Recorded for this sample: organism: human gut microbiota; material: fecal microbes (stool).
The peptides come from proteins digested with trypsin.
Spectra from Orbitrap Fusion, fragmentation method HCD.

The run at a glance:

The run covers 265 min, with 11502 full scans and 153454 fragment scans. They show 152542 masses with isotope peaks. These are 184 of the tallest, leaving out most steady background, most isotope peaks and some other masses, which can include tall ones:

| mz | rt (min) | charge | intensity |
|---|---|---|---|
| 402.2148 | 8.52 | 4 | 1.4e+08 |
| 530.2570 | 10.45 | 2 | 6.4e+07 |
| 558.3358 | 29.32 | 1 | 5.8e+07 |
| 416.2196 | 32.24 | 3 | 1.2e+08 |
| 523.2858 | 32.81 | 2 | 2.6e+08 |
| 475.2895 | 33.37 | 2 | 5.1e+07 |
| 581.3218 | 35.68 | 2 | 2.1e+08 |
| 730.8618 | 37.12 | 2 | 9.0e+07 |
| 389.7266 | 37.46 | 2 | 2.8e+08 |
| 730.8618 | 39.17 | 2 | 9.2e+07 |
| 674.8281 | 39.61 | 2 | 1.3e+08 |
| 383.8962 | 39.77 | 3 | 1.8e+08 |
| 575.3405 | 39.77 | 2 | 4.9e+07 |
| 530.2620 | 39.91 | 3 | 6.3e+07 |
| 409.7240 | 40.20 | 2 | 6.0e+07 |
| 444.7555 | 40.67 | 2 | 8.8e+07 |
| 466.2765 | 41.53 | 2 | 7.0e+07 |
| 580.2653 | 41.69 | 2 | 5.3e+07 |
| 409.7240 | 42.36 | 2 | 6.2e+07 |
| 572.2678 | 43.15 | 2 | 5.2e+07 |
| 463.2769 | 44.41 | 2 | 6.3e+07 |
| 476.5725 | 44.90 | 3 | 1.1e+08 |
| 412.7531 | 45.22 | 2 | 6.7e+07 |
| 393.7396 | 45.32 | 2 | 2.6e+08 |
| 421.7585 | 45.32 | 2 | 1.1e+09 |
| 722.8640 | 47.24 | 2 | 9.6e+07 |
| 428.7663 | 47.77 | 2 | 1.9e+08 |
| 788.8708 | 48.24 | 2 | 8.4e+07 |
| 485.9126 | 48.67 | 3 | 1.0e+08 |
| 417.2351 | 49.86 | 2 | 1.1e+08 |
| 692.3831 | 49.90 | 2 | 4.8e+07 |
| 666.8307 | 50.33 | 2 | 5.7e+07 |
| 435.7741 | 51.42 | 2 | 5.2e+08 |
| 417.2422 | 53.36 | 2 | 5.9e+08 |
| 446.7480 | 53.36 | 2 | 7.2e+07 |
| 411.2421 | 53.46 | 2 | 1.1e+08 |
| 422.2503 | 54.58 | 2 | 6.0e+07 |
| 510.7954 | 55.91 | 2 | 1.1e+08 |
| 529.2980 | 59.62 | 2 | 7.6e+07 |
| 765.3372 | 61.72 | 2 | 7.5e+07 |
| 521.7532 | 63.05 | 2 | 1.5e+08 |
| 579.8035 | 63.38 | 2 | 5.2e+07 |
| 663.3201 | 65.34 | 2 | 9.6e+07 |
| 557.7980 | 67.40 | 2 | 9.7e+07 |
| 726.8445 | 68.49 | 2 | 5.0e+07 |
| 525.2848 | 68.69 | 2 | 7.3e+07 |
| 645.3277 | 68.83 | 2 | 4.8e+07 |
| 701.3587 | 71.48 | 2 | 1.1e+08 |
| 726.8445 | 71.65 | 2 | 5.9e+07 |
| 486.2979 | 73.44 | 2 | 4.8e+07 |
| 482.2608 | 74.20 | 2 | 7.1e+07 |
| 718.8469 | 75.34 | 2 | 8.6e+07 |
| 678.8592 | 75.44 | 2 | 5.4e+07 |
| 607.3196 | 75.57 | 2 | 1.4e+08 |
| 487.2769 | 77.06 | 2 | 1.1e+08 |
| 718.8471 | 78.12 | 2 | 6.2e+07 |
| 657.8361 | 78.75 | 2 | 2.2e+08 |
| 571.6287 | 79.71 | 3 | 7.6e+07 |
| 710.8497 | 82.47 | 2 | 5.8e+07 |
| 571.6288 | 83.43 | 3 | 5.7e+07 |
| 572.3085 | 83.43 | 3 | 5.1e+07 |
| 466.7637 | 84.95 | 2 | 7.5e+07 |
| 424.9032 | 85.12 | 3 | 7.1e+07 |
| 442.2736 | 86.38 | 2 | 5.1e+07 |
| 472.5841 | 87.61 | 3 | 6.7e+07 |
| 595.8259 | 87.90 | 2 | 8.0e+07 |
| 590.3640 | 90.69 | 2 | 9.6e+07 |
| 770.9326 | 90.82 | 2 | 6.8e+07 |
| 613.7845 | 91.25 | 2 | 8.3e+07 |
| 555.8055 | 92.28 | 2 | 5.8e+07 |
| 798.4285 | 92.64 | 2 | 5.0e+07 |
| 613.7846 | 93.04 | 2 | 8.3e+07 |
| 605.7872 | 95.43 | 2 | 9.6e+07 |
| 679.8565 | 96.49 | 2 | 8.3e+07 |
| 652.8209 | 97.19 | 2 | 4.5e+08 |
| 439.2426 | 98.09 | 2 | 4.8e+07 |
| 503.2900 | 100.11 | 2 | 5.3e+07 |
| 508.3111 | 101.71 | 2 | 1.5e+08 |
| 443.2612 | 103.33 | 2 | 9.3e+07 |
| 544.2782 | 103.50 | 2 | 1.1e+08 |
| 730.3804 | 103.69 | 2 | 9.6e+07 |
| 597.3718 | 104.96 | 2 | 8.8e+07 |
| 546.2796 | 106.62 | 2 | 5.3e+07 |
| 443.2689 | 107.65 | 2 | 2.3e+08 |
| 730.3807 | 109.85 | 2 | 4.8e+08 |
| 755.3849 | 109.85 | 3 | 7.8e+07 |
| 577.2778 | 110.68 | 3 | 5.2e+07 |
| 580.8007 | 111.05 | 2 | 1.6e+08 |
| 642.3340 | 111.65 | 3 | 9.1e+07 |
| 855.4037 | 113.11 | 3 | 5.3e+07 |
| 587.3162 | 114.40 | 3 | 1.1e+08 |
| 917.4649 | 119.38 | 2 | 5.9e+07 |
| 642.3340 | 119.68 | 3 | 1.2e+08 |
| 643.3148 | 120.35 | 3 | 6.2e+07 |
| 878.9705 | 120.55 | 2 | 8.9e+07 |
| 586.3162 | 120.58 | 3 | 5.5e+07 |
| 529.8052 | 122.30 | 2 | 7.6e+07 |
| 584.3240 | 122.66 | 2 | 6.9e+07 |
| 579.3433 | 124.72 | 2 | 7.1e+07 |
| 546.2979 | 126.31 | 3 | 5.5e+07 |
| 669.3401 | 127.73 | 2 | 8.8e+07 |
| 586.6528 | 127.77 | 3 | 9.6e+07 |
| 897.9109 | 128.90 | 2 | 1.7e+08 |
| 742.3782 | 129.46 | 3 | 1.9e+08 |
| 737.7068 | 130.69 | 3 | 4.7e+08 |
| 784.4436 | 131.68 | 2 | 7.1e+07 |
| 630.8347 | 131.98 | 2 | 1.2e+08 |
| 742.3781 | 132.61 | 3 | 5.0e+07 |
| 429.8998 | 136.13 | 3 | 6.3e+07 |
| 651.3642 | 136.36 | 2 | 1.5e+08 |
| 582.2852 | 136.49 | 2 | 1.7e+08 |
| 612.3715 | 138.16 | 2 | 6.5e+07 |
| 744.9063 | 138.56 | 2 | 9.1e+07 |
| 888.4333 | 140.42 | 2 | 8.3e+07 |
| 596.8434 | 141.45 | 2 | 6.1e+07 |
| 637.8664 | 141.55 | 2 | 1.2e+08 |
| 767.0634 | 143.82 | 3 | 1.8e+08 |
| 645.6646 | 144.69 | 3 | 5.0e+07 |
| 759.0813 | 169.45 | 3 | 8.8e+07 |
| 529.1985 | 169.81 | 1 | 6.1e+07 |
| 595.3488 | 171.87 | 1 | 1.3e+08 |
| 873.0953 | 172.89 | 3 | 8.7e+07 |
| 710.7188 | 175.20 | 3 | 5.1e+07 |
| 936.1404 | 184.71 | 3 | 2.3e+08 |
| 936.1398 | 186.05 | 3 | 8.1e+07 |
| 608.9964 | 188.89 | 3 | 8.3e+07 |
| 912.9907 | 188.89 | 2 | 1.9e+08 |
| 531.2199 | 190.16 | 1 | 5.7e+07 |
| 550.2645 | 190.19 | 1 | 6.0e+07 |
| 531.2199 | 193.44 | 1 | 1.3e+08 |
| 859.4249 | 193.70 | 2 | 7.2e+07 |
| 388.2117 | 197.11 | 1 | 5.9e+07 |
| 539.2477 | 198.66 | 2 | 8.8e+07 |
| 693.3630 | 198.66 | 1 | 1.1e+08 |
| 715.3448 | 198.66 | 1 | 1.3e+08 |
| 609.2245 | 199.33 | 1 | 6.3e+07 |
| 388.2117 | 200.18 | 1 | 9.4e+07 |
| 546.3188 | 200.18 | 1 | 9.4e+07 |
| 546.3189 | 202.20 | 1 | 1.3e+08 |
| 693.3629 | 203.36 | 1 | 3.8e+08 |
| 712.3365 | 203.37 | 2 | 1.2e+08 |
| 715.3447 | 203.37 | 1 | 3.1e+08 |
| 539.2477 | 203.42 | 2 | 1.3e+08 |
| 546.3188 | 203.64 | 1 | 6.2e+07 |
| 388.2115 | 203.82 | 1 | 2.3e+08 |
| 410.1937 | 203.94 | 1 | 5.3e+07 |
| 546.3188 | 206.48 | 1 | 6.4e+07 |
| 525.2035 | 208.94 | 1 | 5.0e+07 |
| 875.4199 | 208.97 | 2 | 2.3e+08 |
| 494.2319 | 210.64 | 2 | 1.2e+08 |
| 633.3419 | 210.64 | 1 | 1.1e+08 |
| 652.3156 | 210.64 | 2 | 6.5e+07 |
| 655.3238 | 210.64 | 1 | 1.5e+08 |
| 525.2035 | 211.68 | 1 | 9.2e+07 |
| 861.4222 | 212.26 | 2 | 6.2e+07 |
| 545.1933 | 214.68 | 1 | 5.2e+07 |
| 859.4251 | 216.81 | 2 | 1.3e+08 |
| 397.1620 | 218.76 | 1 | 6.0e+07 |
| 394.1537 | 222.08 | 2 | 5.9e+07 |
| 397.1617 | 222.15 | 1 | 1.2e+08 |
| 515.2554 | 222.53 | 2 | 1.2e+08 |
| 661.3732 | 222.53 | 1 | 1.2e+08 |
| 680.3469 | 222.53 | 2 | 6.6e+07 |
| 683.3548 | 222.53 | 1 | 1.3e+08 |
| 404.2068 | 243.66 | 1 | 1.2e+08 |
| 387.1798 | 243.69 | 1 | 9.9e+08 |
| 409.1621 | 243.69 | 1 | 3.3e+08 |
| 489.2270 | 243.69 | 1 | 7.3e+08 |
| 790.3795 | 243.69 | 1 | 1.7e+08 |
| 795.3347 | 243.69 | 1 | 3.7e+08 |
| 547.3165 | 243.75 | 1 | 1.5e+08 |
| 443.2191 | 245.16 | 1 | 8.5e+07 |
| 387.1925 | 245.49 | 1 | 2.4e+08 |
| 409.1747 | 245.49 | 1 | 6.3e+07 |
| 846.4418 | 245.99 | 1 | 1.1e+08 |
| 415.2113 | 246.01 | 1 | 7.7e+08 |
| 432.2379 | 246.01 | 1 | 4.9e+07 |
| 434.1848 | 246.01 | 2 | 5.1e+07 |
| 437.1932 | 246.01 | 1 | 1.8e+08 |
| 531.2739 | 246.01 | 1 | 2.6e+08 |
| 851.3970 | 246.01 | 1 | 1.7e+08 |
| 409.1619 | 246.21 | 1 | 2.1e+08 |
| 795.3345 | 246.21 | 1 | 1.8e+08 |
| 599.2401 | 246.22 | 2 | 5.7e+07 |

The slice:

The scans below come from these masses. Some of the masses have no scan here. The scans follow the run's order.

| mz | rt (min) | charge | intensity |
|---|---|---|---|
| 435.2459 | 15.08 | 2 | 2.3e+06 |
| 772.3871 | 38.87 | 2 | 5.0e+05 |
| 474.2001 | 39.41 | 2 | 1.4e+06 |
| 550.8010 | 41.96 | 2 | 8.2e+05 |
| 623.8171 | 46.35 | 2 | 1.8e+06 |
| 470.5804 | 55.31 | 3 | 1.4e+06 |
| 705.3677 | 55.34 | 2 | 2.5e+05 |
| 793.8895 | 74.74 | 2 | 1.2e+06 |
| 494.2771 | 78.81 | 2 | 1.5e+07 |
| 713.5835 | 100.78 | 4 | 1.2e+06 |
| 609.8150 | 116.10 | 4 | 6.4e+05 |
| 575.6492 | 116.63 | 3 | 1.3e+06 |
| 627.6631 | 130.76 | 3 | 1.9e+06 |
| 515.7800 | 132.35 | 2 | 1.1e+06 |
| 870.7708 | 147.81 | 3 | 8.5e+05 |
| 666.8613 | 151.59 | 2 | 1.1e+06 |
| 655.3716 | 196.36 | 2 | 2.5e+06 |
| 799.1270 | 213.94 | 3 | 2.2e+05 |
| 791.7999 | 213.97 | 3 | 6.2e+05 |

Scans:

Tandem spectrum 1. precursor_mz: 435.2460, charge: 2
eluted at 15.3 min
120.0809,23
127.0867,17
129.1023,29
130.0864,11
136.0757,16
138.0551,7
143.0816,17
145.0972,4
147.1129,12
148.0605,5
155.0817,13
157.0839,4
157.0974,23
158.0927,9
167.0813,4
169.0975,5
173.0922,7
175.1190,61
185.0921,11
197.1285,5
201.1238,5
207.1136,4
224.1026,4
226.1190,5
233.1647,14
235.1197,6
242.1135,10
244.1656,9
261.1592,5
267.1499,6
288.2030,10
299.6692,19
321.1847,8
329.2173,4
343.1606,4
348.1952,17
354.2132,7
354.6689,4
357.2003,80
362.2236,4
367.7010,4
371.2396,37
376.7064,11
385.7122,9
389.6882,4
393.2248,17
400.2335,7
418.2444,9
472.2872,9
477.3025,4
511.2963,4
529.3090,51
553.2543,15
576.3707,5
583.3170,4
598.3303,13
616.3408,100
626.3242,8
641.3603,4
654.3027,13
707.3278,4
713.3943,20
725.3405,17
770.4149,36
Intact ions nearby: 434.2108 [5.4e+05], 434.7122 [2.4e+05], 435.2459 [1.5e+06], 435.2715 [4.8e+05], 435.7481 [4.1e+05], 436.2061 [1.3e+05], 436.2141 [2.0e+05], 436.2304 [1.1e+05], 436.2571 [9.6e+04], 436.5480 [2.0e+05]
Possible peptides:
1. VGPSGTPVR (0.99)
Explained peaks: 616.3408 y6 | 357.2003 y7 2+ | 175.1190 y1 | 529.3090 y5 | 371.2396 y3 | 770.4149 y8 | 129.1023 a2 | 157.0974 b2 | 713.3943 y7 | 299.6692 y6-H2O 2+ | 127.0867 int. GP-CO | 348.1952 y7-H2O 2+ | 598.3303 y6-H2O | 155.0817 int. GP | 185.0921 int. PS | 376.7064 y8-H2O 2+ | 242.1135 int. GPS | 472.2872 y4 | 158.0927 y1-NH3 | 385.7122 y8 2+ | 354.2132 y3-NH3 | 197.1285 int. PV | 511.2963 y5-H2O | 343.1606 int. PSGT | 167.0813 int. PS-H2O | 224.1026 int. GPS-H2O

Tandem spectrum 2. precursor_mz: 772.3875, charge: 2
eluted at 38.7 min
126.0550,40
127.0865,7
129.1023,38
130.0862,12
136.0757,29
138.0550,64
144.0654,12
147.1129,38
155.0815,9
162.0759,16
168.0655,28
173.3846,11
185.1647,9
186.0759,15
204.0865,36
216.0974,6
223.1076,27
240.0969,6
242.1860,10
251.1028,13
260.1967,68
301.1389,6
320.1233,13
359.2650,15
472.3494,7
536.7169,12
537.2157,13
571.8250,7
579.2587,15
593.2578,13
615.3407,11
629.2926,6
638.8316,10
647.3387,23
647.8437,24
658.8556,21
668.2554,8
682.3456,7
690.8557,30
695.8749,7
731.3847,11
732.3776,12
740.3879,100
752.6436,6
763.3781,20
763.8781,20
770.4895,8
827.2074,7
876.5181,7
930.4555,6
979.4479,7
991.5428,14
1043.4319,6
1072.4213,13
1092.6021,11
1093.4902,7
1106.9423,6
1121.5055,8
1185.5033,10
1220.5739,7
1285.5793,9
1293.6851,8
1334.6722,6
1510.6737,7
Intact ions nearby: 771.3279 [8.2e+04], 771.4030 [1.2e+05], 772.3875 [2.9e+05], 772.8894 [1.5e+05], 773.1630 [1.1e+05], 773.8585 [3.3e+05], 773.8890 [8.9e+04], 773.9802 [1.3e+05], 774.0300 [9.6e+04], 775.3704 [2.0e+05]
Possible peptides:
1. YSSNTDKEM(+15.99)IVLK (0.99)
Explained peaks: 740.3879 precursor-CH4SO 2+ | 260.1967 y2 | 147.1129 y1 | 129.1023 y1-H2O | 690.8557 y12 2+ | 136.0757 imm Y | 223.1076 a2 | 647.8437 y11 2+ M+1 | 647.3387 y11 2+ | 658.8556 y12-CH4SO 2+ | 763.8781 precursor-NH3 2+ | 763.3781 precursor-H2O 2+ | 359.2650 y3 | 991.5428 y8 | 251.1028 b2 | 320.1233 b3-H2O | 537.2157 b9 2+ M+1 | 593.2578 b10 2+ | 1072.4213 b9 | 536.7169 b9 2+ | 130.0862 y1-NH3 | 615.3407 y11-CH4SO 2+ | 1092.6021 y9 | 242.1860 y2-H2O | 1185.5033 b10 | 638.8316 y11-NH3 2+ | 1121.5055 b10-CH4SO | 668.2554 b6 | 876.5181 y7 | 472.3494 y4 | 1220.5739 b11-CH4SO | 682.3456 y12-NH3 2+ | 216.0974 int. NT

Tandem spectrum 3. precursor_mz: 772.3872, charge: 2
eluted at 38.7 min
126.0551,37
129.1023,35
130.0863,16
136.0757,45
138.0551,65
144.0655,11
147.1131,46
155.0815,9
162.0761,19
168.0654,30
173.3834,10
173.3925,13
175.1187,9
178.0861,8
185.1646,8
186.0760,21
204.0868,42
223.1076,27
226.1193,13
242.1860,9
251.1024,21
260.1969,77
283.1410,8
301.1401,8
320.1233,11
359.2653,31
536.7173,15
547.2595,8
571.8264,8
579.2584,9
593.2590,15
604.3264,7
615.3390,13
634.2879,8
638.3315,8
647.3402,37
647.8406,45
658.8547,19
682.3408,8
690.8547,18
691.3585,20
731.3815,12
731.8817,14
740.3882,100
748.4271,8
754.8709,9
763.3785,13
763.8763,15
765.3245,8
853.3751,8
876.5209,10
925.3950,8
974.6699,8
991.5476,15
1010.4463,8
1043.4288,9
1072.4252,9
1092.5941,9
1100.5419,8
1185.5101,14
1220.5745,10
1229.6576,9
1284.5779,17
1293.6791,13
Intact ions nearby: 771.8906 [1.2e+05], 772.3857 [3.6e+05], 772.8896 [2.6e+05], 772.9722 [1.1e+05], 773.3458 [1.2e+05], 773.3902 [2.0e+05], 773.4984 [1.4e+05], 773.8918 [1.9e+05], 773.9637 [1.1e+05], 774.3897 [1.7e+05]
Same precursor as scan 2 and at about the same time. Recurring here: that scan's y1, y2, y3, y7, y8, y9, y11 2+ and y12 2+.
Possible peptides:
1. YSSNTDKEM(+15.99)IVLK (0.99)
Explained peaks: 740.3882 precursor-CH4SO 2+ | 260.1969 y2 | 147.1131 y1 | 647.8406 y11 2+ M+1 | 136.0757 imm Y | 647.3402 y11 2+ | 129.1023 y1-H2O | 359.2653 y3 | 223.1076 a2 | 251.1024 b2 | 691.3585 y12 2+ M+1 | 658.8547 y12-CH4SO 2+ | 690.8547 y12 2+ | 1284.5779 b11 | 130.0863 y1-NH3 | 763.8763 precursor-NH3 2+ | 991.5476 y8 | 593.2590 b10 2+ | 536.7173 b9 2+ | 1185.5101 b10 | 763.3785 precursor-H2O 2+ | 615.3390 y11-CH4SO 2+ | 1293.6791 y11 | 320.1233 b3-H2O | 876.5209 y7 | 1220.5745 b11-CH4SO | 1092.5941 y9 | 1072.4252 b9 | 242.1860 y2-H2O | 748.4271 y6 | 638.3315 y11-H2O 2+ | 682.3408 y12-NH3 2+ | 925.3950 b8

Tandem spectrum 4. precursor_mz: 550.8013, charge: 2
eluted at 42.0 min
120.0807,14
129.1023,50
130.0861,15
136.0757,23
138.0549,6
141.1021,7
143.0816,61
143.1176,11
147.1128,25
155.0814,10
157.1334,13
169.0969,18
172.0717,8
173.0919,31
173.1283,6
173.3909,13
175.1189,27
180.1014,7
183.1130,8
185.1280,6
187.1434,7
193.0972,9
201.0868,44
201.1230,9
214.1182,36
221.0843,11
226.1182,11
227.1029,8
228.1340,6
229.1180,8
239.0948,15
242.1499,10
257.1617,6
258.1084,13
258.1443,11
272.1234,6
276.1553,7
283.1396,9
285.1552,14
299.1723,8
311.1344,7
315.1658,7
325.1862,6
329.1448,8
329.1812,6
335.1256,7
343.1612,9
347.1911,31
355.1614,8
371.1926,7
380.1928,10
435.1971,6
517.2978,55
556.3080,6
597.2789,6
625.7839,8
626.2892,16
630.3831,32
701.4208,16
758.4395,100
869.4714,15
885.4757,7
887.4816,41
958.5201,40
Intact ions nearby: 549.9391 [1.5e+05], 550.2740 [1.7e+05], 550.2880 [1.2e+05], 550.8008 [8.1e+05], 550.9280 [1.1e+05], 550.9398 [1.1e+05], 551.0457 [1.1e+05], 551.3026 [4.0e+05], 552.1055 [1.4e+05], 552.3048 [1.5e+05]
Possible peptides:
1. AAAEGAIGIAEK (0.99)
Explained peaks: 758.4395 y8 | 143.0816 b2 | 517.2978 y5 | 129.1023 y1-H2O | 201.0868 int. AE | 887.4816 y9 | 958.5201 y10 | 214.1182 b3 | 630.3831 y6 | 173.0919 int. AE-CO | 347.1911 y3 | 147.1128 y1 | 701.4208 y7 | 869.4714 y9-H2O | 130.0861 y1-NH3 | 157.1334 int. AI-CO | 258.1084 int. AEG | 258.1443 y2-H2O | 242.1499 int. GAI | 343.1612 b4 | 299.1723 int. GAIG | 329.1448 int. AAEG | 276.1553 y2 | 315.1658 a4 | 371.1926 int. EGAI | 329.1812 y3-H2O | 272.1234 int. AAE | 185.1280 int. AI

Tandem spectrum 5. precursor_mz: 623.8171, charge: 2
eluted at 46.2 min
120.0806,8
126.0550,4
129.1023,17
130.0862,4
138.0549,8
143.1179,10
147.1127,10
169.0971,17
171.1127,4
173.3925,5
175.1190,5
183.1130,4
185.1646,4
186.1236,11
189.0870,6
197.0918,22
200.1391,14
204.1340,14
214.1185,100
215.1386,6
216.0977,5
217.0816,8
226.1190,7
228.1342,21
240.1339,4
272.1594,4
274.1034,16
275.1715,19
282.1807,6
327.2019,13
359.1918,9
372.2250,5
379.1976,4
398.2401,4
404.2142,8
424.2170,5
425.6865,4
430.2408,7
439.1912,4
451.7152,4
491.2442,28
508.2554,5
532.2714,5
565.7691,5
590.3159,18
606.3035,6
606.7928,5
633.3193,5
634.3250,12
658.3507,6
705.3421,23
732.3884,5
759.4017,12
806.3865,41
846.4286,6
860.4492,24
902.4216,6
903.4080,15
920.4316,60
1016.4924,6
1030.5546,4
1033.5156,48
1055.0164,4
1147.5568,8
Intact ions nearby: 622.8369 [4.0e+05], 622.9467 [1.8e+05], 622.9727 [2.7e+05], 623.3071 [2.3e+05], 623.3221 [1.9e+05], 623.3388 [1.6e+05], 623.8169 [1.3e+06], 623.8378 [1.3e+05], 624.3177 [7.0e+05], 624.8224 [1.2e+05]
Possible peptides:
1. VNLNTDVSEAGK (0.99)
Explained peaks: 214.1185 b2 | 920.4316 y9 | 1033.5156 y10 | 806.3865 y8 | 491.2442 y5 | 705.3421 y7 | 197.0918 b2-NH3 | 228.1342 int. NL | 275.1715 y3 | 590.3159 y6 | 129.1023 y1-H2O | 903.4080 y9-NH3 | 200.1391 int. NL-CO | 204.1340 y2 | 327.2019 b3 | 186.1236 a2 | 147.1127 y1 | 1147.5568 y11 | 217.0816 int. TD | 404.2142 y4 | 902.4216 y9-H2O | 189.0870 int. TD-CO | 1016.4924 y10-NH3 | 216.0977 int. NT | 565.7691 y11-NH3 2+ | 508.2554 y10-H2O 2+ | 424.2170 b4-NH3 | 451.7152 y9-H2O 2+ | 130.0862 y1-NH3

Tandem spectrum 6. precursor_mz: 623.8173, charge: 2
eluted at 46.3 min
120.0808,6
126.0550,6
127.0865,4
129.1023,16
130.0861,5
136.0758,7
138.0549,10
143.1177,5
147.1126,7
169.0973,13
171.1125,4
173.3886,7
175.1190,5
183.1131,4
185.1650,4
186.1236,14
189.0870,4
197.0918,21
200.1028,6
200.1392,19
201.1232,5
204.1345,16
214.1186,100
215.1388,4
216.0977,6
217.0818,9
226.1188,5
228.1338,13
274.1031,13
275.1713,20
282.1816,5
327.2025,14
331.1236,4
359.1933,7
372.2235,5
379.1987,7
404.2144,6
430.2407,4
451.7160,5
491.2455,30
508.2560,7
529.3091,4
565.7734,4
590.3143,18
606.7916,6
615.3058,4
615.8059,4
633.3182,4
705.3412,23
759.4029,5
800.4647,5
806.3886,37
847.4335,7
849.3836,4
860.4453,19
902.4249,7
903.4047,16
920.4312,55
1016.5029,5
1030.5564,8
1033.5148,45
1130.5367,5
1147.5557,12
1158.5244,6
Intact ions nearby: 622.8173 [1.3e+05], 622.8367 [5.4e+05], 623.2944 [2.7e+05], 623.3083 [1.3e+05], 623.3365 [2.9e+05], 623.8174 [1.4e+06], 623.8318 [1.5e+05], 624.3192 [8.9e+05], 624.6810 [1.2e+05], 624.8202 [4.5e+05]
The same precursor as scan 5 and at about the same time. Shared peaks include scan 5's y4, y5, y6, y7, y8, y9, y10 and y11.
Possible peptides:
1. VNLNTDVSEAGK (0.99)
Explained peaks: 214.1186 b2 | 920.4312 y9 | 1033.5148 y10 | 806.3886 y8 | 491.2455 y5 | 705.3412 y7 | 197.0918 b2-NH3 | 275.1713 y3 | 200.1392 int. NL-CO | 590.3143 y6 | 129.1023 y1-H2O | 204.1345 y2 | 903.4047 y9-NH3 | 186.1236 a2 | 327.2025 b3 | 228.1338 int. NL | 1147.5557 y11 | 217.0818 int. TD | 147.1126 y1 | 902.4249 y9-H2O | 508.2560 y10-H2O 2+ | 216.0977 int. NT | 404.2144 y4 | 130.0861 y1-NH3 | 451.7160 y9-H2O 2+ | 1130.5367 y11-NH3 | 615.8059 precursor-NH3 2+ M+1 | 615.3058 precursor-NH3 2+ | 565.7734 y11-NH3 2+ | 331.1236 int. NTD | 189.0870 int. TD-CO

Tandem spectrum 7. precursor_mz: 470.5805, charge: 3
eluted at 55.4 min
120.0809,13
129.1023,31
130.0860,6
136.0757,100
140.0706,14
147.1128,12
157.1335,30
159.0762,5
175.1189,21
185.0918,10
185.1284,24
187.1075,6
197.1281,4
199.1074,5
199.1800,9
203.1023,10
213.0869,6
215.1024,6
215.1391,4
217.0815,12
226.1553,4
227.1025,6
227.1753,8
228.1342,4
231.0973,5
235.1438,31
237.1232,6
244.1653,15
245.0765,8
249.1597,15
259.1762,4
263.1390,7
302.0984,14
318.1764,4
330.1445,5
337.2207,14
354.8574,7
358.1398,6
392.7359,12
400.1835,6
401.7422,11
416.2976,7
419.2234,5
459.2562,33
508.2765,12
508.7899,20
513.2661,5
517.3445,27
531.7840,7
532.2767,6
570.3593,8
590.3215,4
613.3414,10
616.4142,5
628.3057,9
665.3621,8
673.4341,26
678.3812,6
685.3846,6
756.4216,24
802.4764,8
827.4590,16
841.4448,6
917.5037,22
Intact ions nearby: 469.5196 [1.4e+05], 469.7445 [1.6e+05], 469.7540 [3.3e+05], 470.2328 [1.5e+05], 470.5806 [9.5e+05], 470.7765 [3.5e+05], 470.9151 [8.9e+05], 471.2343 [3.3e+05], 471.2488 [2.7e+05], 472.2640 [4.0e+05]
Possible peptides:
1. ETYVDEGVTLKR (0.99)
Explained peaks: 136.0757 imm Y | 459.2562 y8 2+ | 235.1438 int. YV-CO | 517.3445 y4 | 673.4341 y6 | 917.5037 y8 | 175.1189 y1 | 508.7899 y9 2+ | 337.2207 y6 2+ | 302.0984 int. DEG | 217.0815 int. DE-CO | 392.7359 y7-H2O 2+ | 401.7422 y7 2+ | 203.1023 a2 | 802.4764 y7 | 245.0765 int. DE | 416.2976 y3 | 263.1390 int. YV | 215.1024 int. VD | 213.0869 b2-H2O | 187.1075 int. VD-CO | 616.4142 y5 | 231.0973 b2 | 590.3215 y10 2+ | 259.1762 y4 2+ | 197.1281 int. TL-H2O | 215.1391 int. TL

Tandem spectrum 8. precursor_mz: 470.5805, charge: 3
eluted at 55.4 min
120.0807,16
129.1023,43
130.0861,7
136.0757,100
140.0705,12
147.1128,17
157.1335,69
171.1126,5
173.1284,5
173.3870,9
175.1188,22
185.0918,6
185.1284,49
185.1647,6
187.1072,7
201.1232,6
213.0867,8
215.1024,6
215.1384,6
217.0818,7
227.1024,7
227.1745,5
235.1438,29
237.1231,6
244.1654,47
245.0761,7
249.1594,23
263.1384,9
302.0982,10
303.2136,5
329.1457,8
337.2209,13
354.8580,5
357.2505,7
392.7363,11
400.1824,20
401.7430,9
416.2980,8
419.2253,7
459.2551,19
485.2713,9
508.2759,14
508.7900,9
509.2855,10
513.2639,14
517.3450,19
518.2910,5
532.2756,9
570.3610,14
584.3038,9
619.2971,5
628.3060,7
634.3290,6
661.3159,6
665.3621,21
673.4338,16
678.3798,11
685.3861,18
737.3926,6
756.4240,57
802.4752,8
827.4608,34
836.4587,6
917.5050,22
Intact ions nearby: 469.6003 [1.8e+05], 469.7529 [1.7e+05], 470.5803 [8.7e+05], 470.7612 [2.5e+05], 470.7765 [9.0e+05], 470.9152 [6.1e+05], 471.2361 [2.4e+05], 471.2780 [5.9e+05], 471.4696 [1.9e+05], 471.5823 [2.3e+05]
The same precursor as scan 7 and at about the same time. Shared peaks include that scan's y4, y6, y6 2+, y7, y7 2+, y8, y8 2+ and y9 2+.
Possible peptides:
1. ETYVDEGVTLKR (0.99)
Explained peaks: 136.0757 imm Y | 175.1188 y1 | 917.5050 y8 | 517.3450 y4 | 459.2551 y8 2+ | 673.4338 y6 | 337.2209 y6 2+ | 392.7363 y7-H2O 2+ | 302.0982 int. DEG | 508.7900 y9 2+ | 401.7430 y7 2+ | 802.4752 y7 | 213.0867 b2-H2O | 416.2980 y3 | 303.2136 y2

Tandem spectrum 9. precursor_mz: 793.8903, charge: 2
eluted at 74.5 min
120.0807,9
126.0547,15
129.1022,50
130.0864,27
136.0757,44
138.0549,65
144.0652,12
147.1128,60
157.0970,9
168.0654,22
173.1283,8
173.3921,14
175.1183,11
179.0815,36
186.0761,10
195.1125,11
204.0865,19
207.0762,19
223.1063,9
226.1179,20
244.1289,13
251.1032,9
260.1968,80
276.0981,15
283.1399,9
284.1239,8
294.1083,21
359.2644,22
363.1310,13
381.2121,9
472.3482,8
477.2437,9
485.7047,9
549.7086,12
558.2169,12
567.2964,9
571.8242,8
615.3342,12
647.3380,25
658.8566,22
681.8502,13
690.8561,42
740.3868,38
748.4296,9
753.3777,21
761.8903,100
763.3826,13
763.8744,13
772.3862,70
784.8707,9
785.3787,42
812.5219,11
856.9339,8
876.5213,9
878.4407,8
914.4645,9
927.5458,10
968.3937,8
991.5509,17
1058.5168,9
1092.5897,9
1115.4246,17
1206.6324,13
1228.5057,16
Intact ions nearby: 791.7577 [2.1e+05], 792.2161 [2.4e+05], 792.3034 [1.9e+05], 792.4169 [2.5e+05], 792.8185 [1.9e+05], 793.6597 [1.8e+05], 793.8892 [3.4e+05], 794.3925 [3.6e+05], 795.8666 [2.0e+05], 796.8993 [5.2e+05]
Relative to scan 2, the neutral mass is about 43.01 Da heavier. Recurring here: that scan's y2, y3, y4, y7, y8, y9, y11 2+ and y12 2+. Moved by the same mass, divided by the ion's charge: that scan's b2 to 294.1083, b9 to 1115.4246, b9 2+ to 558.2169, b10 to 1228.5057.
Possible peptides:
1. (+43.01)-YSSNTDKEM(+15.99)IVLK (0.90)
Explained peaks: 761.8903 precursor-CH4SO 2+ | 260.1968 y2 | 147.1128 y1 | 129.1022 y1-H2O | 136.0757 imm Y | 785.3787 precursor-NH3 2+ | 690.8561 y12 2+ | 179.0815 a1 | 130.0864 y1-NH3 | 647.3380 y11 2+ | 359.2644 y3 | 658.8566 y12-CH4SO 2+ | 294.1083 b2 | 207.0762 b1 | 991.5509 y8 | 1115.4246 b9 | 1228.5057 b10 | 276.0981 b2-H2O | 1206.6324 y10 | 363.1310 b3-H2O | 244.1289 int. DK | 681.8502 y12-H2O 2+ | 549.7086 b9-NH3 2+ | 558.2169 b9 2+ | 812.5219 y7-CH4SO | 927.5458 y8-CH4SO | 876.5213 y7 | 1092.5897 y9 | 748.4296 y6 | 968.3937 b8 | 472.3482 y4

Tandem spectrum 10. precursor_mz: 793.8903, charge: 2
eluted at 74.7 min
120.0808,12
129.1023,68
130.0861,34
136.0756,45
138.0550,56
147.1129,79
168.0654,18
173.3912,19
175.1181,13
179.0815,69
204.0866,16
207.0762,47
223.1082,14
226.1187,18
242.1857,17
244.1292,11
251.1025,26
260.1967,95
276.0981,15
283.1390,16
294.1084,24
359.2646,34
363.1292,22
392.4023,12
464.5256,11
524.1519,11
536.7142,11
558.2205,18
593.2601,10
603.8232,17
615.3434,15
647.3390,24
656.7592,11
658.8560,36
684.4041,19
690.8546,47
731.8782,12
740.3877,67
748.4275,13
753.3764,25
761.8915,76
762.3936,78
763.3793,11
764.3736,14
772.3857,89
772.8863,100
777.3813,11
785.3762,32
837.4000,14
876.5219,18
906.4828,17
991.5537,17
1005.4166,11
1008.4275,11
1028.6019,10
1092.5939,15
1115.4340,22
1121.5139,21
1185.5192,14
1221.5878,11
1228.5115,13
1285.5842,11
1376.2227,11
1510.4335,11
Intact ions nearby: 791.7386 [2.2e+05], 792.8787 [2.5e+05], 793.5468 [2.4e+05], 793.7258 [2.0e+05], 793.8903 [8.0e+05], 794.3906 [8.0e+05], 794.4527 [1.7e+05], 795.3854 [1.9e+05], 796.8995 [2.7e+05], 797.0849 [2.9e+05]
Same precursor as scan 9 and at about the same time. Shared peaks include scan 9's y2, y3, y6, y7, y8, y9, y11 2+ and y12 2+.
Possible peptides:
1. (+43.01)-YSSNTDKEM(+15.99)IVLK (0.90)
Explained peaks: 260.1967 y2 | 147.1129 y1 | 762.3936 precursor-CH4SO 2+ M+1 | 761.8915 precursor-CH4SO 2+ | 179.0815 a1 | 129.1023 y1-H2O | 207.0762 b1 | 690.8546 y12 2+ | 136.0756 imm Y | 658.8560 y12-CH4SO 2+ | 130.0861 y1-NH3 | 359.2646 y3 | 785.3762 precursor-NH3 2+ | 647.3390 y11 2+ | 294.1084 b2 | 1115.4340 b9 | 363.1292 b3-H2O | 876.5219 y7 | 558.2205 b9 2+ | 242.1857 y2-H2O | 603.8232 y10 2+ | 991.5537 y8 | 615.3434 y11-CH4SO 2+ | 276.0981 b2-H2O | 1092.5939 y9 | 1228.5115 b10 | 748.4275 y6 | 1028.6019 y9-CH4SO

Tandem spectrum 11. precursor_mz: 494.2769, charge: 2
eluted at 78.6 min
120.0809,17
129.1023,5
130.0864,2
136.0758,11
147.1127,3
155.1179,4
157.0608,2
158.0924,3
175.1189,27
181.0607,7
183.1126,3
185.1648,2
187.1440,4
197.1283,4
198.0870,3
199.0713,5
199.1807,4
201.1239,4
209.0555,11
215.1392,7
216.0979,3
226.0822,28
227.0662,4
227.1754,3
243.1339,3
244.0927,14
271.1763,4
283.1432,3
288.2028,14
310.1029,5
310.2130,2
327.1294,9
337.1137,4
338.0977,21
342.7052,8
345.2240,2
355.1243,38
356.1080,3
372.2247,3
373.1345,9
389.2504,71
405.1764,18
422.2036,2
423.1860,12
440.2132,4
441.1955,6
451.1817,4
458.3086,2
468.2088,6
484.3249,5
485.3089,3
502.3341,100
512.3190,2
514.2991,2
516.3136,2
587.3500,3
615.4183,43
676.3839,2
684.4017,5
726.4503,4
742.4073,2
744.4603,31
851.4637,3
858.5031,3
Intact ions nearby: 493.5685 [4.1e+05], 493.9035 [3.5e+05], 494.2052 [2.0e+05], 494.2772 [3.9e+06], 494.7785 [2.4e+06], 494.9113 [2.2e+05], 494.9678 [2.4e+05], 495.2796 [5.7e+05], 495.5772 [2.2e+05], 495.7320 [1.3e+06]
Possible peptides:
1. ENELLTLR (0.99)
Explained peaks: 502.3341 y4 | 389.2504 y3 | 615.4183 y5 | 355.1243 b3-H2O | 744.4603 y6 | 226.0822 b2-H2O | 175.1189 y1 | 288.2028 y2 | 244.0927 b2 | 373.1345 b3 | 215.1392 int. LT | 468.2088 b4-H2O | 484.3249 y4-H2O | 199.1807 int. LL-CO | 187.1440 int. LT-CO | 726.4503 y6-H2O | 227.0662 b2-NH3 | 271.1763 y2-NH3 | 197.1283 int. LT-H2O | 858.5031 y7 | 356.1080 b3-NH3 | 243.1339 int. EL | 158.0924 y1-NH3 | 216.0979 a2 | 485.3089 y4-NH3 | 372.2247 y3-NH3 | 227.1754 int. LL

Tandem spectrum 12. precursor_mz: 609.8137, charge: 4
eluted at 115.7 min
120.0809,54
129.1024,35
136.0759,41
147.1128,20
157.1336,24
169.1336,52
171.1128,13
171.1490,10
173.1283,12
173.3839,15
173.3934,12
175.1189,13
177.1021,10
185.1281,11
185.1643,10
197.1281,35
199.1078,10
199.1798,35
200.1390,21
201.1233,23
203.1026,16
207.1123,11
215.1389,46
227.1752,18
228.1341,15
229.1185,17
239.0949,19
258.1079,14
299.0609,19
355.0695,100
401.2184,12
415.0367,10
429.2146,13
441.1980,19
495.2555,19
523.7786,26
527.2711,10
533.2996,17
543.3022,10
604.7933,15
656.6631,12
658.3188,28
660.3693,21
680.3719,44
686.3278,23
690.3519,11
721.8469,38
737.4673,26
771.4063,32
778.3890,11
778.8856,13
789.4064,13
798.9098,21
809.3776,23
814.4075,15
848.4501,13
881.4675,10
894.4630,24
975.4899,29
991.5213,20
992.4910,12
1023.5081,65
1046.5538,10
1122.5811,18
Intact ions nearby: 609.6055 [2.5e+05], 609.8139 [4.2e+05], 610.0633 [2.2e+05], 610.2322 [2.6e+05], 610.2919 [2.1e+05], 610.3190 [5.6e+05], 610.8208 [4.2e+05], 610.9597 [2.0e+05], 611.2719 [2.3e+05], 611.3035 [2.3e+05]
Possible peptides:
1. IINEPTAAALAYGM(+15.99)DKLDQ(+0.98)EKK (0.85)
Explained peaks: 136.0759 imm Y | 721.8469 y12 2+ | 129.1024 y1-H2O | 199.1798 a2 | 975.4899 y18-NH3 2+ | 686.3278 y11 2+ | 147.1128 y1 | 227.1752 b2 | 533.2996 y4 | 604.7933 y10 2+ | 778.8856 y13 2+ M+1 | 778.3890 y13 2+ | 881.4675 b9

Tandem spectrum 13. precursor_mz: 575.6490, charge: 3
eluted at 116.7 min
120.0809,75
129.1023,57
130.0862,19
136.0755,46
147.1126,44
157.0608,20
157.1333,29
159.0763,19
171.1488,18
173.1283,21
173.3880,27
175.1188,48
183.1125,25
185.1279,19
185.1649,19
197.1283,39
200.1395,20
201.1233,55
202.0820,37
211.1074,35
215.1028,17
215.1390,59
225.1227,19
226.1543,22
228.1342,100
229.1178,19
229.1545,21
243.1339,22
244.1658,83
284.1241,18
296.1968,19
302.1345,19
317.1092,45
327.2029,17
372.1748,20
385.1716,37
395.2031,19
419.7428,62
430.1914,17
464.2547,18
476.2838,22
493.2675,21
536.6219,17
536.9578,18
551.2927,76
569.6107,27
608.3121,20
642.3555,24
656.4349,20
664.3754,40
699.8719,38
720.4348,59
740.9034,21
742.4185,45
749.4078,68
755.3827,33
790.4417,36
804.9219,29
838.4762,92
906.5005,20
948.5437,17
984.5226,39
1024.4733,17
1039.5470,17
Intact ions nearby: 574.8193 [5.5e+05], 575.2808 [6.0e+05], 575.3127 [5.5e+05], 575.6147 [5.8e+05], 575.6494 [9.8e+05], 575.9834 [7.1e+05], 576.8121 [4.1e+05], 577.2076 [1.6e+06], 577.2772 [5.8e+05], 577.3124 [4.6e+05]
Possible peptides:
1. VQVDSLVGHGGIFATPK (0.99)
Explained peaks: 228.1342 b2 | 244.1658 y2 | 120.0809 imm F | 749.4078 y15 2+ | 129.1023 y1-H2O | 147.1126 y1 | 984.5226 y10 | 699.8719 y14 2+ | 790.4417 y8 | 211.1074 b2-NH3 | 804.9219 y16-NH3 2+ | 226.1543 y2-H2O | 200.1395 a2 | 130.0862 y1-NH3 | 302.1345 int. VDS | 464.2547 y9 2+ | 284.1241 int. VDS-H2O | 327.2029 b3 | 430.1914 int. QVDS

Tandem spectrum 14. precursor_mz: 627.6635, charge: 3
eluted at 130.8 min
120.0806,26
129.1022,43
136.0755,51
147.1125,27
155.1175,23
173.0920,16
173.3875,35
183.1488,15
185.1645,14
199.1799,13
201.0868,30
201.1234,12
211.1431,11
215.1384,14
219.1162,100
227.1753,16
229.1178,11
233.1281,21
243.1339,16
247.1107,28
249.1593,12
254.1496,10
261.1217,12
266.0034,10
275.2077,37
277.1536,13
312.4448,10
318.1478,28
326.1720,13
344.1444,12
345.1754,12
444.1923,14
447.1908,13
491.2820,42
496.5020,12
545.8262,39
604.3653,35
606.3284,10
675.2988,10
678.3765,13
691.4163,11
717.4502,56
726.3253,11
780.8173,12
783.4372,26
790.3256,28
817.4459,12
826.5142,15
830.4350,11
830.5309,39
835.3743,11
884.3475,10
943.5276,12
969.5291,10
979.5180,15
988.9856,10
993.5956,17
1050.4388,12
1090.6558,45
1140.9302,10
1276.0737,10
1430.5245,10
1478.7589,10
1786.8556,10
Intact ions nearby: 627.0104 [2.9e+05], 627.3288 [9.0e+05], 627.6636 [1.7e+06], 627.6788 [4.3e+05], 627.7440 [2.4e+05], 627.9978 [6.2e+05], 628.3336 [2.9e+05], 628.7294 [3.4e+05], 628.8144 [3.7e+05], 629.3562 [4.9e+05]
Possible peptides:
1. M(+15.99)VAELDDPYILITDKK selected as M+1 (0.99)
Explained peaks: 219.1162 a2 | 717.4502 y6 | 136.0755 imm Y | 1090.6558 y9 | 129.1022 y1-H2O | 491.2820 y4 | 545.8262 y9 2+ | 830.5309 y7 | 275.2077 y2 | 604.3653 y5 | 201.0868 int. AE | 790.3256 b7 | 318.1478 b3 | 247.1107 b2 | 147.1125 y1 | 233.1281 int. PY-CO | 993.5956 y8 | 243.1339 int. EL | 173.0920 int. AE-CO | 227.1753 int. IL | 215.1384 int. IT | 199.1799 int. IL-CO | 277.1536 int. YI | 447.1908 b4 | 1050.4388 b9 | 201.1234 int. LD-CO | 345.1754 int. TDK | 261.1217 int. PY | 249.1593 int. YI-CO | 344.1444 int. LDD | 229.1178 int. LD | 726.3253 b7-CH4SO | 254.1496 b3-CH4SO | 675.2988 b6

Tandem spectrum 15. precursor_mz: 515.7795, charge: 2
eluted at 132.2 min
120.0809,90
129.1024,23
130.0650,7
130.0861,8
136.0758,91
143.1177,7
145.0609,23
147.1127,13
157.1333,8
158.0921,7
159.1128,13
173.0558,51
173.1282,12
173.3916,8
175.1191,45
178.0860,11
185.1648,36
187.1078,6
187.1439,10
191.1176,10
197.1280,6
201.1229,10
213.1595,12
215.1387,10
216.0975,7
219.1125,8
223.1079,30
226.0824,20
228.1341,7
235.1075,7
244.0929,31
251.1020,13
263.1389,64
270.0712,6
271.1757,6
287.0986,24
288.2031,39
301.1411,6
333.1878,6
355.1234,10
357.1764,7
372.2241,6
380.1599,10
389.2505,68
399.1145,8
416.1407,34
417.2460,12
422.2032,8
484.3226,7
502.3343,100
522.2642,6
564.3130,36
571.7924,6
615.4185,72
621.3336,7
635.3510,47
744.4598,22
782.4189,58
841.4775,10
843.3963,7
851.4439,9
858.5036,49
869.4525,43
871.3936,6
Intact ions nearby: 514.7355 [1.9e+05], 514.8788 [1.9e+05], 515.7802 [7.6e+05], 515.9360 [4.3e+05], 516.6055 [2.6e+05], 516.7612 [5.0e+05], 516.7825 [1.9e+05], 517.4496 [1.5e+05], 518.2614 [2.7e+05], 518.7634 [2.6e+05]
Compared with scan 11, the neutral mass is about 43.01 Da heavier. Shared peaks include that scan's y1, y2, y3, y4, y5, y6 and y7. Shifted by that mass: scan 11's b2 to 287.0986, b3 to 416.1407.
Possible peptides:
1. (+43.01)-ENELLTLR (0.90)
Explained peaks: 502.3343 y4 | 615.4185 y5 | 389.2505 y3 | 173.0558 b1 | 858.5036 y7 | 175.1191 y1 | 288.2031 y2 | 416.1407 b3 | 244.0929 int. NE | 287.0986 b2 | 145.0609 a1 | 744.4598 y6 | 226.0824 int. NE-H2O | 841.4775 y7-NH3 | 215.1387 int. LT | 187.1439 int. LT-CO | 399.1145 b3-NH3 | 484.3226 y4-H2O | 158.0921 y1-NH3 | 357.1764 int. NEL | 216.0975 int. NE-CO | 197.1280 int. LT-H2O | 271.1757 y2-NH3 | 372.2241 y3-NH3 | 270.0712 b2-NH3

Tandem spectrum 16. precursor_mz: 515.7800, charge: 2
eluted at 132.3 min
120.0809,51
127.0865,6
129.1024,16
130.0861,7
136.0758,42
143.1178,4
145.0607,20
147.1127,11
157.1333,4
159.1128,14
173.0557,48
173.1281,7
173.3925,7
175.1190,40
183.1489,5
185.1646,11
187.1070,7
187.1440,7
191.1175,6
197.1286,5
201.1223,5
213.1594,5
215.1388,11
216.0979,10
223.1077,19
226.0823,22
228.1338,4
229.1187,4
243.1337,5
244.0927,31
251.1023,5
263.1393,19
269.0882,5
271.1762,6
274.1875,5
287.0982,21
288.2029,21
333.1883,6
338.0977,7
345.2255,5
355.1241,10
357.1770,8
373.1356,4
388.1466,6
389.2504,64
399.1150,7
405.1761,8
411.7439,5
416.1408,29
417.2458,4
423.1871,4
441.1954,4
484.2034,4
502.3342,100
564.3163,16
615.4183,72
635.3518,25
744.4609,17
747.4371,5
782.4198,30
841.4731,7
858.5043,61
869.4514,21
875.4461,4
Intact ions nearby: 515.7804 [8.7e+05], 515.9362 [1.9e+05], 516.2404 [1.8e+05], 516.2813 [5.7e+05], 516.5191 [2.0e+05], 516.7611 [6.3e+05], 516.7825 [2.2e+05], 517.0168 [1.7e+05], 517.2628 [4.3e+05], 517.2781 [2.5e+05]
Same precursor as scan 15 and at about the same time. The peaks in common include that scan's b3, y1, y2, y3, y4, y5, y6 and y7.
Possible peptides:
1. (+43.01)-ENELLTLR (0.90)
Explained peaks: 502.3342 y4 | 615.4183 y5 | 389.2504 y3 | 858.5043 y7 | 173.0557 b1 | 175.1190 y1 | 244.0927 int. NE | 416.1408 b3 | 226.0823 int. NE-H2O | 288.2029 y2 | 287.0982 b2 | 145.0607 a1 | 744.4609 y6 | 215.1388 int. LT | 216.0979 int. NE-CO | 357.1770 int. NEL | 187.1440 int. LT-CO | 399.1150 b3-NH3 | 841.4731 y7-NH3 | 271.1762 y2-NH3 | 388.1466 a3 | 197.1286 int. LT-H2O | 269.0882 b2-H2O | 243.1337 int. EL

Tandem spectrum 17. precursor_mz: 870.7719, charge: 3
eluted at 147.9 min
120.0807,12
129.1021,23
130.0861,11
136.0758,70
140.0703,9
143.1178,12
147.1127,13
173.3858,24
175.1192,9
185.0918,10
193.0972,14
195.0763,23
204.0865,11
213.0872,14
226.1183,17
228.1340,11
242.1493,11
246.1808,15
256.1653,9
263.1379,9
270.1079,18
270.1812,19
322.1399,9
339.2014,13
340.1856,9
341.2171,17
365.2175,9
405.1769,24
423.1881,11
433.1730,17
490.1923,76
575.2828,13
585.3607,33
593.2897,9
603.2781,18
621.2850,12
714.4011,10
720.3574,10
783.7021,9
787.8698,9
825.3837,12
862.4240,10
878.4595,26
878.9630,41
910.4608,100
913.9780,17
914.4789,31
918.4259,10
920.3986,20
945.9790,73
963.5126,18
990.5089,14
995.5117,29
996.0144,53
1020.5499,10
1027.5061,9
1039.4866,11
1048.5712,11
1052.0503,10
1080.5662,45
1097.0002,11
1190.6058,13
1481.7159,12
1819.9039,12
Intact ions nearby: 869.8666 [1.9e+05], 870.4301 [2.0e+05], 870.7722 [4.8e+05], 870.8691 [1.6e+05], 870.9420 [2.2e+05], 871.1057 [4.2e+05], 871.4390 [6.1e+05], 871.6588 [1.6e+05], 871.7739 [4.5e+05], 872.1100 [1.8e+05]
Possible peptides:
1. E(+14.02)SGYGLVAPQLSEM(+15.99)KFEEPEIVK (0.85)
Explained peaks: 910.4608 y15 2+ | 490.1923 b5-H2O | 945.9790 y16 2+ | 136.0758 imm Y | 996.0144 y17 2+ M+1 | 1080.5662 y19 2+ | 878.9630 y15-CH4SO 2+ M+1 | 585.3607 y5 | 914.4789 y16-CH4SO 2+ M+1 | 995.5117 y17 2+ | 878.4595 y15-CH4SO 2+ | 405.1769 int. EM(+15.99)K | 129.1021 y1-H2O | 270.1812 int. GLV | 270.1079 b3-H2O | 963.5126 y17-CH4SO 2+ | 603.2781 b6-H2O | 341.2171 int. GLVA | 226.1183 int. PQ | 433.1730 b4-H2O | 913.9780 y16-CH4SO 2+ | 246.1808 y2 | 213.0872 b2-H2O | 990.5089 y8 | 147.1127 y1 | 339.2014 int. PQL | 1190.6058 y21 2+ | 120.0807 imm F | 621.2850 b6 | 1819.9039 y15 | 1481.7159 y12 | 1048.5712 y19-CH4SO 2+ | 130.0861 y1-NH3 | 242.1493 int. QL | 714.4011 y6 | 1052.0503 y18 2+ | 720.3574 b7 | 340.1856 int. PEI | 593.2897 a6

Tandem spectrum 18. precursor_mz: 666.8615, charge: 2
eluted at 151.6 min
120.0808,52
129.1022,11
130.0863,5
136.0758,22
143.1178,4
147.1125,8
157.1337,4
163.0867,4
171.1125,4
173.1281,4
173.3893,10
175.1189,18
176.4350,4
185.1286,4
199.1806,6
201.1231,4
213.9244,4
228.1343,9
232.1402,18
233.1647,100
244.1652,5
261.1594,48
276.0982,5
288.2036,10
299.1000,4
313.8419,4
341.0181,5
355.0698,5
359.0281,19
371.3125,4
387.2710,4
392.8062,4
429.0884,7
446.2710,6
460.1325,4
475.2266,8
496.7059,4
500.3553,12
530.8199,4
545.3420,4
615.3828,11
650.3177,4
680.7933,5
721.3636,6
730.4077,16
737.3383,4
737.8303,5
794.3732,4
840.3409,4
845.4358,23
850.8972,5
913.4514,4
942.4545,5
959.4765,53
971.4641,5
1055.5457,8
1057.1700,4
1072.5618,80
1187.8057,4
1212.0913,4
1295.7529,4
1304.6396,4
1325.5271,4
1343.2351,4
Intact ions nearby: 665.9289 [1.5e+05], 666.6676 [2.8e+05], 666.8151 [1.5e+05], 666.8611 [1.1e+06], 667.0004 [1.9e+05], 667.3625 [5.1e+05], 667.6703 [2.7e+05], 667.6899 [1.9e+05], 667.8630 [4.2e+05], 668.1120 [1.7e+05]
Possible peptides:
1. FILNDDDLVLR (0.99)
Explained peaks: 233.1647 a2 | 1072.5618 y9 | 959.4765 y8 | 120.0808 imm F | 261.1594 b2 | 845.4358 y7 | 175.1189 y1 | 730.4077 y6 | 500.3553 y4 | 615.3828 y5 | 288.2036 y2 | 228.1343 int. LN | 1055.5457 y9-NH3 | 942.4545 y8-NH3 | 460.1325 int. NDDD | 387.2710 y3

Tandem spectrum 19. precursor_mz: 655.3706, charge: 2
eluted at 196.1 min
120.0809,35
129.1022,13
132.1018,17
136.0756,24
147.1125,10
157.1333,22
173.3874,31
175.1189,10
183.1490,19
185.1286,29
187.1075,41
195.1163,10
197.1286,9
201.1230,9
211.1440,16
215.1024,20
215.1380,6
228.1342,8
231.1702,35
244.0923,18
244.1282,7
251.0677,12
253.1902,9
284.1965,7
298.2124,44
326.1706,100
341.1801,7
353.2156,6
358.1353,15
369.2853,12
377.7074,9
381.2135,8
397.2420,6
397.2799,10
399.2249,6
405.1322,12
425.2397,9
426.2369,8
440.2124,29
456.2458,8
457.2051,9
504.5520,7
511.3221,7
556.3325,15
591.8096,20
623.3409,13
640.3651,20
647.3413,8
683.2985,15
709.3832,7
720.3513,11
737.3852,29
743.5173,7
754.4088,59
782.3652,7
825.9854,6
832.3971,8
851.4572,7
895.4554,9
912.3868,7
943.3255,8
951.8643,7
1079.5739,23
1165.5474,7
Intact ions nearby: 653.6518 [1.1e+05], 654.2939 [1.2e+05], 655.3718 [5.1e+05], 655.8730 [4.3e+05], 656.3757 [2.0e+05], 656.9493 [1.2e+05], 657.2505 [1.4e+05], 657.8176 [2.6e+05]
Possible peptides:
1. LALVNENPLDVL (0.99)
Explained peaks: 326.1706 int. PLD | 754.4088 b7 | 298.2124 b3 | 231.1702 y2 | 440.2124 int. NPLD | 185.1286 b2 | 737.3852 b7-NH3 | 1079.5739 b10 | 157.1333 a2 | 640.3651 b6 | 132.1018 y1 | 358.1353 int. NEN | 556.3325 y5 | 623.3409 b6-NH3 | 369.2853 a4 | 397.2799 b4 | 895.4554 y8-H2O | 425.2397 int. PLDV | 457.2051 int. VNEN | 456.2458 int. LVNE | 284.1965 int. ALV | 511.3221 b5 | 851.4572 b8

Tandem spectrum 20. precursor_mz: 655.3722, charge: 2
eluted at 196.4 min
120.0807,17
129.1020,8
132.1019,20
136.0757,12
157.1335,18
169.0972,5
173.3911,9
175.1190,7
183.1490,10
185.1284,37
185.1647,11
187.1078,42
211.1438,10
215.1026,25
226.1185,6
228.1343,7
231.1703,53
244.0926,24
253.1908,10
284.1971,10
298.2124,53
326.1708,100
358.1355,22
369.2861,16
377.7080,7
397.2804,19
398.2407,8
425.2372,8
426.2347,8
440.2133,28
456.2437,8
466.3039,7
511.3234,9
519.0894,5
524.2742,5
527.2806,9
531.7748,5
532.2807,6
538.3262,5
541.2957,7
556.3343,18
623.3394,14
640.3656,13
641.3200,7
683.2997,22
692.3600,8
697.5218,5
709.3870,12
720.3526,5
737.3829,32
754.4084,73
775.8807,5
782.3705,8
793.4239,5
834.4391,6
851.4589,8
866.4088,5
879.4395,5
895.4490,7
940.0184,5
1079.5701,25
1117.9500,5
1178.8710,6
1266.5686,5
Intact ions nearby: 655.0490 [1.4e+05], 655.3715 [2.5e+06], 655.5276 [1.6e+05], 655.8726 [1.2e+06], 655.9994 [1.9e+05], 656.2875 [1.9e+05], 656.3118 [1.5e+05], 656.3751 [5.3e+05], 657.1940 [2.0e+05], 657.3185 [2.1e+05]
Same precursor as scan 19 and at about the same time. Recurring here: that scan's b5, b6, b7, b8, b10, y1, y2 and y5.
Possible peptides:
1. LALVNENPLDVL (0.99)
Explained peaks: 326.1708 int. PLD | 754.4084 b7 | 231.1703 y2 | 298.2124 b3 | 187.1078 int. DV-CO | 185.1284 b2 | 737.3829 b7-NH3 | 440.2133 int. NPLD | 215.1026 int. DV | 1079.5701 b10 | 244.0926 int. NE | 358.1355 int. NEN | 132.1019 y1 | 397.2804 b4 | 157.1335 a2 | 556.3343 y5 | 369.2861 a4 | 623.3394 b6-NH3 | 640.3656 b6 | 183.1490 int. PL-CO | 284.1971 int. ALV | 211.1438 int. PL | 511.3234 b5 | 425.2372 int. PLDV | 851.4589 b8 | 398.2407 int. ALVN | 456.2437 int. LVNE | 895.4490 y8-H2O | 834.4391 b8-NH3 | 538.3262 y5-H2O

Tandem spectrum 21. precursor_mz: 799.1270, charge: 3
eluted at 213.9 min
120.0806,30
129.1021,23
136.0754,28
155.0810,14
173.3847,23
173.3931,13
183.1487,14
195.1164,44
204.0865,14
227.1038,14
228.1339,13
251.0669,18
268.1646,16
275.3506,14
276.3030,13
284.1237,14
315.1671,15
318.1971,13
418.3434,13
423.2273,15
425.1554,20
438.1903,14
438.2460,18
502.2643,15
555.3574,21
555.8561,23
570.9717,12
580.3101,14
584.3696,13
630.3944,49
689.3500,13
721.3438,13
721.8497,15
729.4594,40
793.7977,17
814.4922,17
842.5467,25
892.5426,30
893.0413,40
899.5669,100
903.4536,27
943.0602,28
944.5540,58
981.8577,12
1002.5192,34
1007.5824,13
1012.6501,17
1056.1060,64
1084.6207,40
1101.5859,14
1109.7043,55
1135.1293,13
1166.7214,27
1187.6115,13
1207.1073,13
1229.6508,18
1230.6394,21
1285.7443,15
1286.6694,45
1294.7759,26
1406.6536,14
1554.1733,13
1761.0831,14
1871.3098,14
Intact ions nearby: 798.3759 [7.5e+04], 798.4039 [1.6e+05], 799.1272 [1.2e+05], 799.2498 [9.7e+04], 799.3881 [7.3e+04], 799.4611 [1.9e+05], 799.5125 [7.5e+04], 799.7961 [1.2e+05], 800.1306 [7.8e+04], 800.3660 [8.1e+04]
Possible peptides: none found

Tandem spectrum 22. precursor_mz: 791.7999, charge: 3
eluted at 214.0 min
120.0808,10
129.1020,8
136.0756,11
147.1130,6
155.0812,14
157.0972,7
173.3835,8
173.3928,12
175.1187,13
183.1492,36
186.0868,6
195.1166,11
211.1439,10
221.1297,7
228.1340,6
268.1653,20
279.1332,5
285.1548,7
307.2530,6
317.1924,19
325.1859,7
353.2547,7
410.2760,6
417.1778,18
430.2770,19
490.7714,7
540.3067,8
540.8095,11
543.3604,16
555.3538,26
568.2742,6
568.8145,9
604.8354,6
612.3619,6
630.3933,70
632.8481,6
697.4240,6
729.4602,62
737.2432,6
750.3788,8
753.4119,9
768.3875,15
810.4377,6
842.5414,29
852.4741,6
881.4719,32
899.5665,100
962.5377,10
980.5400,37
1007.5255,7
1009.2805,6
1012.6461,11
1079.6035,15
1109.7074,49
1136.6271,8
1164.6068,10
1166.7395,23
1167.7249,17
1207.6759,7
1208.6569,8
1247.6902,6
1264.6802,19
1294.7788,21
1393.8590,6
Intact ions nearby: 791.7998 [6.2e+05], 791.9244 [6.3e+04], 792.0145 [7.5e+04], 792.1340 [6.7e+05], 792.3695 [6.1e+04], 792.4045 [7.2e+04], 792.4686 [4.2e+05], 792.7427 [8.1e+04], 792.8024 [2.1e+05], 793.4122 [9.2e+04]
Possible peptides:
1. AGVGPETGVLVVGAGPIGLVSLLAAR (0.99)
Explained peaks: 899.5665 y9 | 630.3933 y6 | 729.4602 y7 | 1109.7074 y11 | 980.5400 b11 | 183.1492 int. PI-CO | 881.4719 b10 | 842.5414 y8 | 555.3538 y11 2+ | 1294.7788 y14 | 268.1653 int. GPI | 1264.6802 b15 | 317.1924 y3 | 430.2770 y4 | 543.3604 y5 | 1079.6035 b12 | 768.3875 b9 | 155.0812 int. GP | 175.1187 y1 | 1012.6461 y10 | 211.1439 int. PI | 962.5377 b11-H2O | 129.1020 int. GV-CO | 750.3788 b9-H2O | 1136.6271 b13 | 157.0972 int. GV | 1207.6759 b14 | 325.1859 int. GPIG | 285.1548 b4 | 228.1340 b3 | 697.4240 y15 2+ | 1393.8590 y15 | 186.0868 int. GAG

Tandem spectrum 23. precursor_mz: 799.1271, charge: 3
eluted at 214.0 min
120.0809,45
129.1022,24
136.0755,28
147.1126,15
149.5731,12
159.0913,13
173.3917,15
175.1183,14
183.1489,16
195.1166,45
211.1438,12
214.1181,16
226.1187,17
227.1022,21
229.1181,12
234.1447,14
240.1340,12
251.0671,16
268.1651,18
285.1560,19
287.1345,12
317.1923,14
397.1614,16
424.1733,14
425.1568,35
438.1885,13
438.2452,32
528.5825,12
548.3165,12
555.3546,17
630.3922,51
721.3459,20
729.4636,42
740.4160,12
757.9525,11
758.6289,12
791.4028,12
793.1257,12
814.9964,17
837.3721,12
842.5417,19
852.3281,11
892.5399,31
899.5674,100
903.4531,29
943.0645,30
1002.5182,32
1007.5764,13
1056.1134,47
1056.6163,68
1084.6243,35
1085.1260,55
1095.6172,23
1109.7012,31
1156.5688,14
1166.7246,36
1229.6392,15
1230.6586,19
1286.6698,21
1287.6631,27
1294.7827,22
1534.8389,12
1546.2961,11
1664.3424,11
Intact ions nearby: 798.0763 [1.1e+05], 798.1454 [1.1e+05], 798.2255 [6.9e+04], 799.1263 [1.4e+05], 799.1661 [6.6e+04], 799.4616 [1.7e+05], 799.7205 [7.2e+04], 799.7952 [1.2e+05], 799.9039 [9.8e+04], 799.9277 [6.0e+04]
Possible peptides: not identified

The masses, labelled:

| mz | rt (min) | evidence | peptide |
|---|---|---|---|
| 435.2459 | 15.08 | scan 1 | VGPSGTPVR |
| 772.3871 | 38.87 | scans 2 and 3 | YSSNTDKEM(+15.99)IVLK |
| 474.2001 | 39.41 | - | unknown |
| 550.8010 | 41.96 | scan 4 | AAAEGAIGIAEK |
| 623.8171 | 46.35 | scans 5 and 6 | VNLNTDVSEAGK |
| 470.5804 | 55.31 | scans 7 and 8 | ETYVDEGVTLKR |
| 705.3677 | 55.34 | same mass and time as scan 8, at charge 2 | ETYVDEGVTLKR |
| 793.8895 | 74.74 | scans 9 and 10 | (+43.01)-YSSNTDKEM(+15.99)IVLK |
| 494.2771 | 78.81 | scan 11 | ENELLTLR |
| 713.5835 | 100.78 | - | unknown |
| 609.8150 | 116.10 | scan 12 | IINEPTAAALAYGM(+15.99)DKLDQ(+0.98)EKK |
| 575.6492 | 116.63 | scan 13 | VQVDSLVGHGGIFATPK |
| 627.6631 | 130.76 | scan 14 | M(+15.99)VAELDDPYILITDKK selected as M+1 |
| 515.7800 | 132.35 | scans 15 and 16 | (+43.01)-ENELLTLR |
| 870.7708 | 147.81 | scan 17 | E(+14.02)SGYGLVAPQLSEM(+15.99)KFEEPEIVK |
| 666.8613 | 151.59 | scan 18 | FILNDDDLVLR |
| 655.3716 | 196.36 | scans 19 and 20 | LALVNENPLDVL |
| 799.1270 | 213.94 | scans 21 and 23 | unknown |
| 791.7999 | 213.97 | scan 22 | AGVGPETGVLVVGAGPIGLVSLLAAR |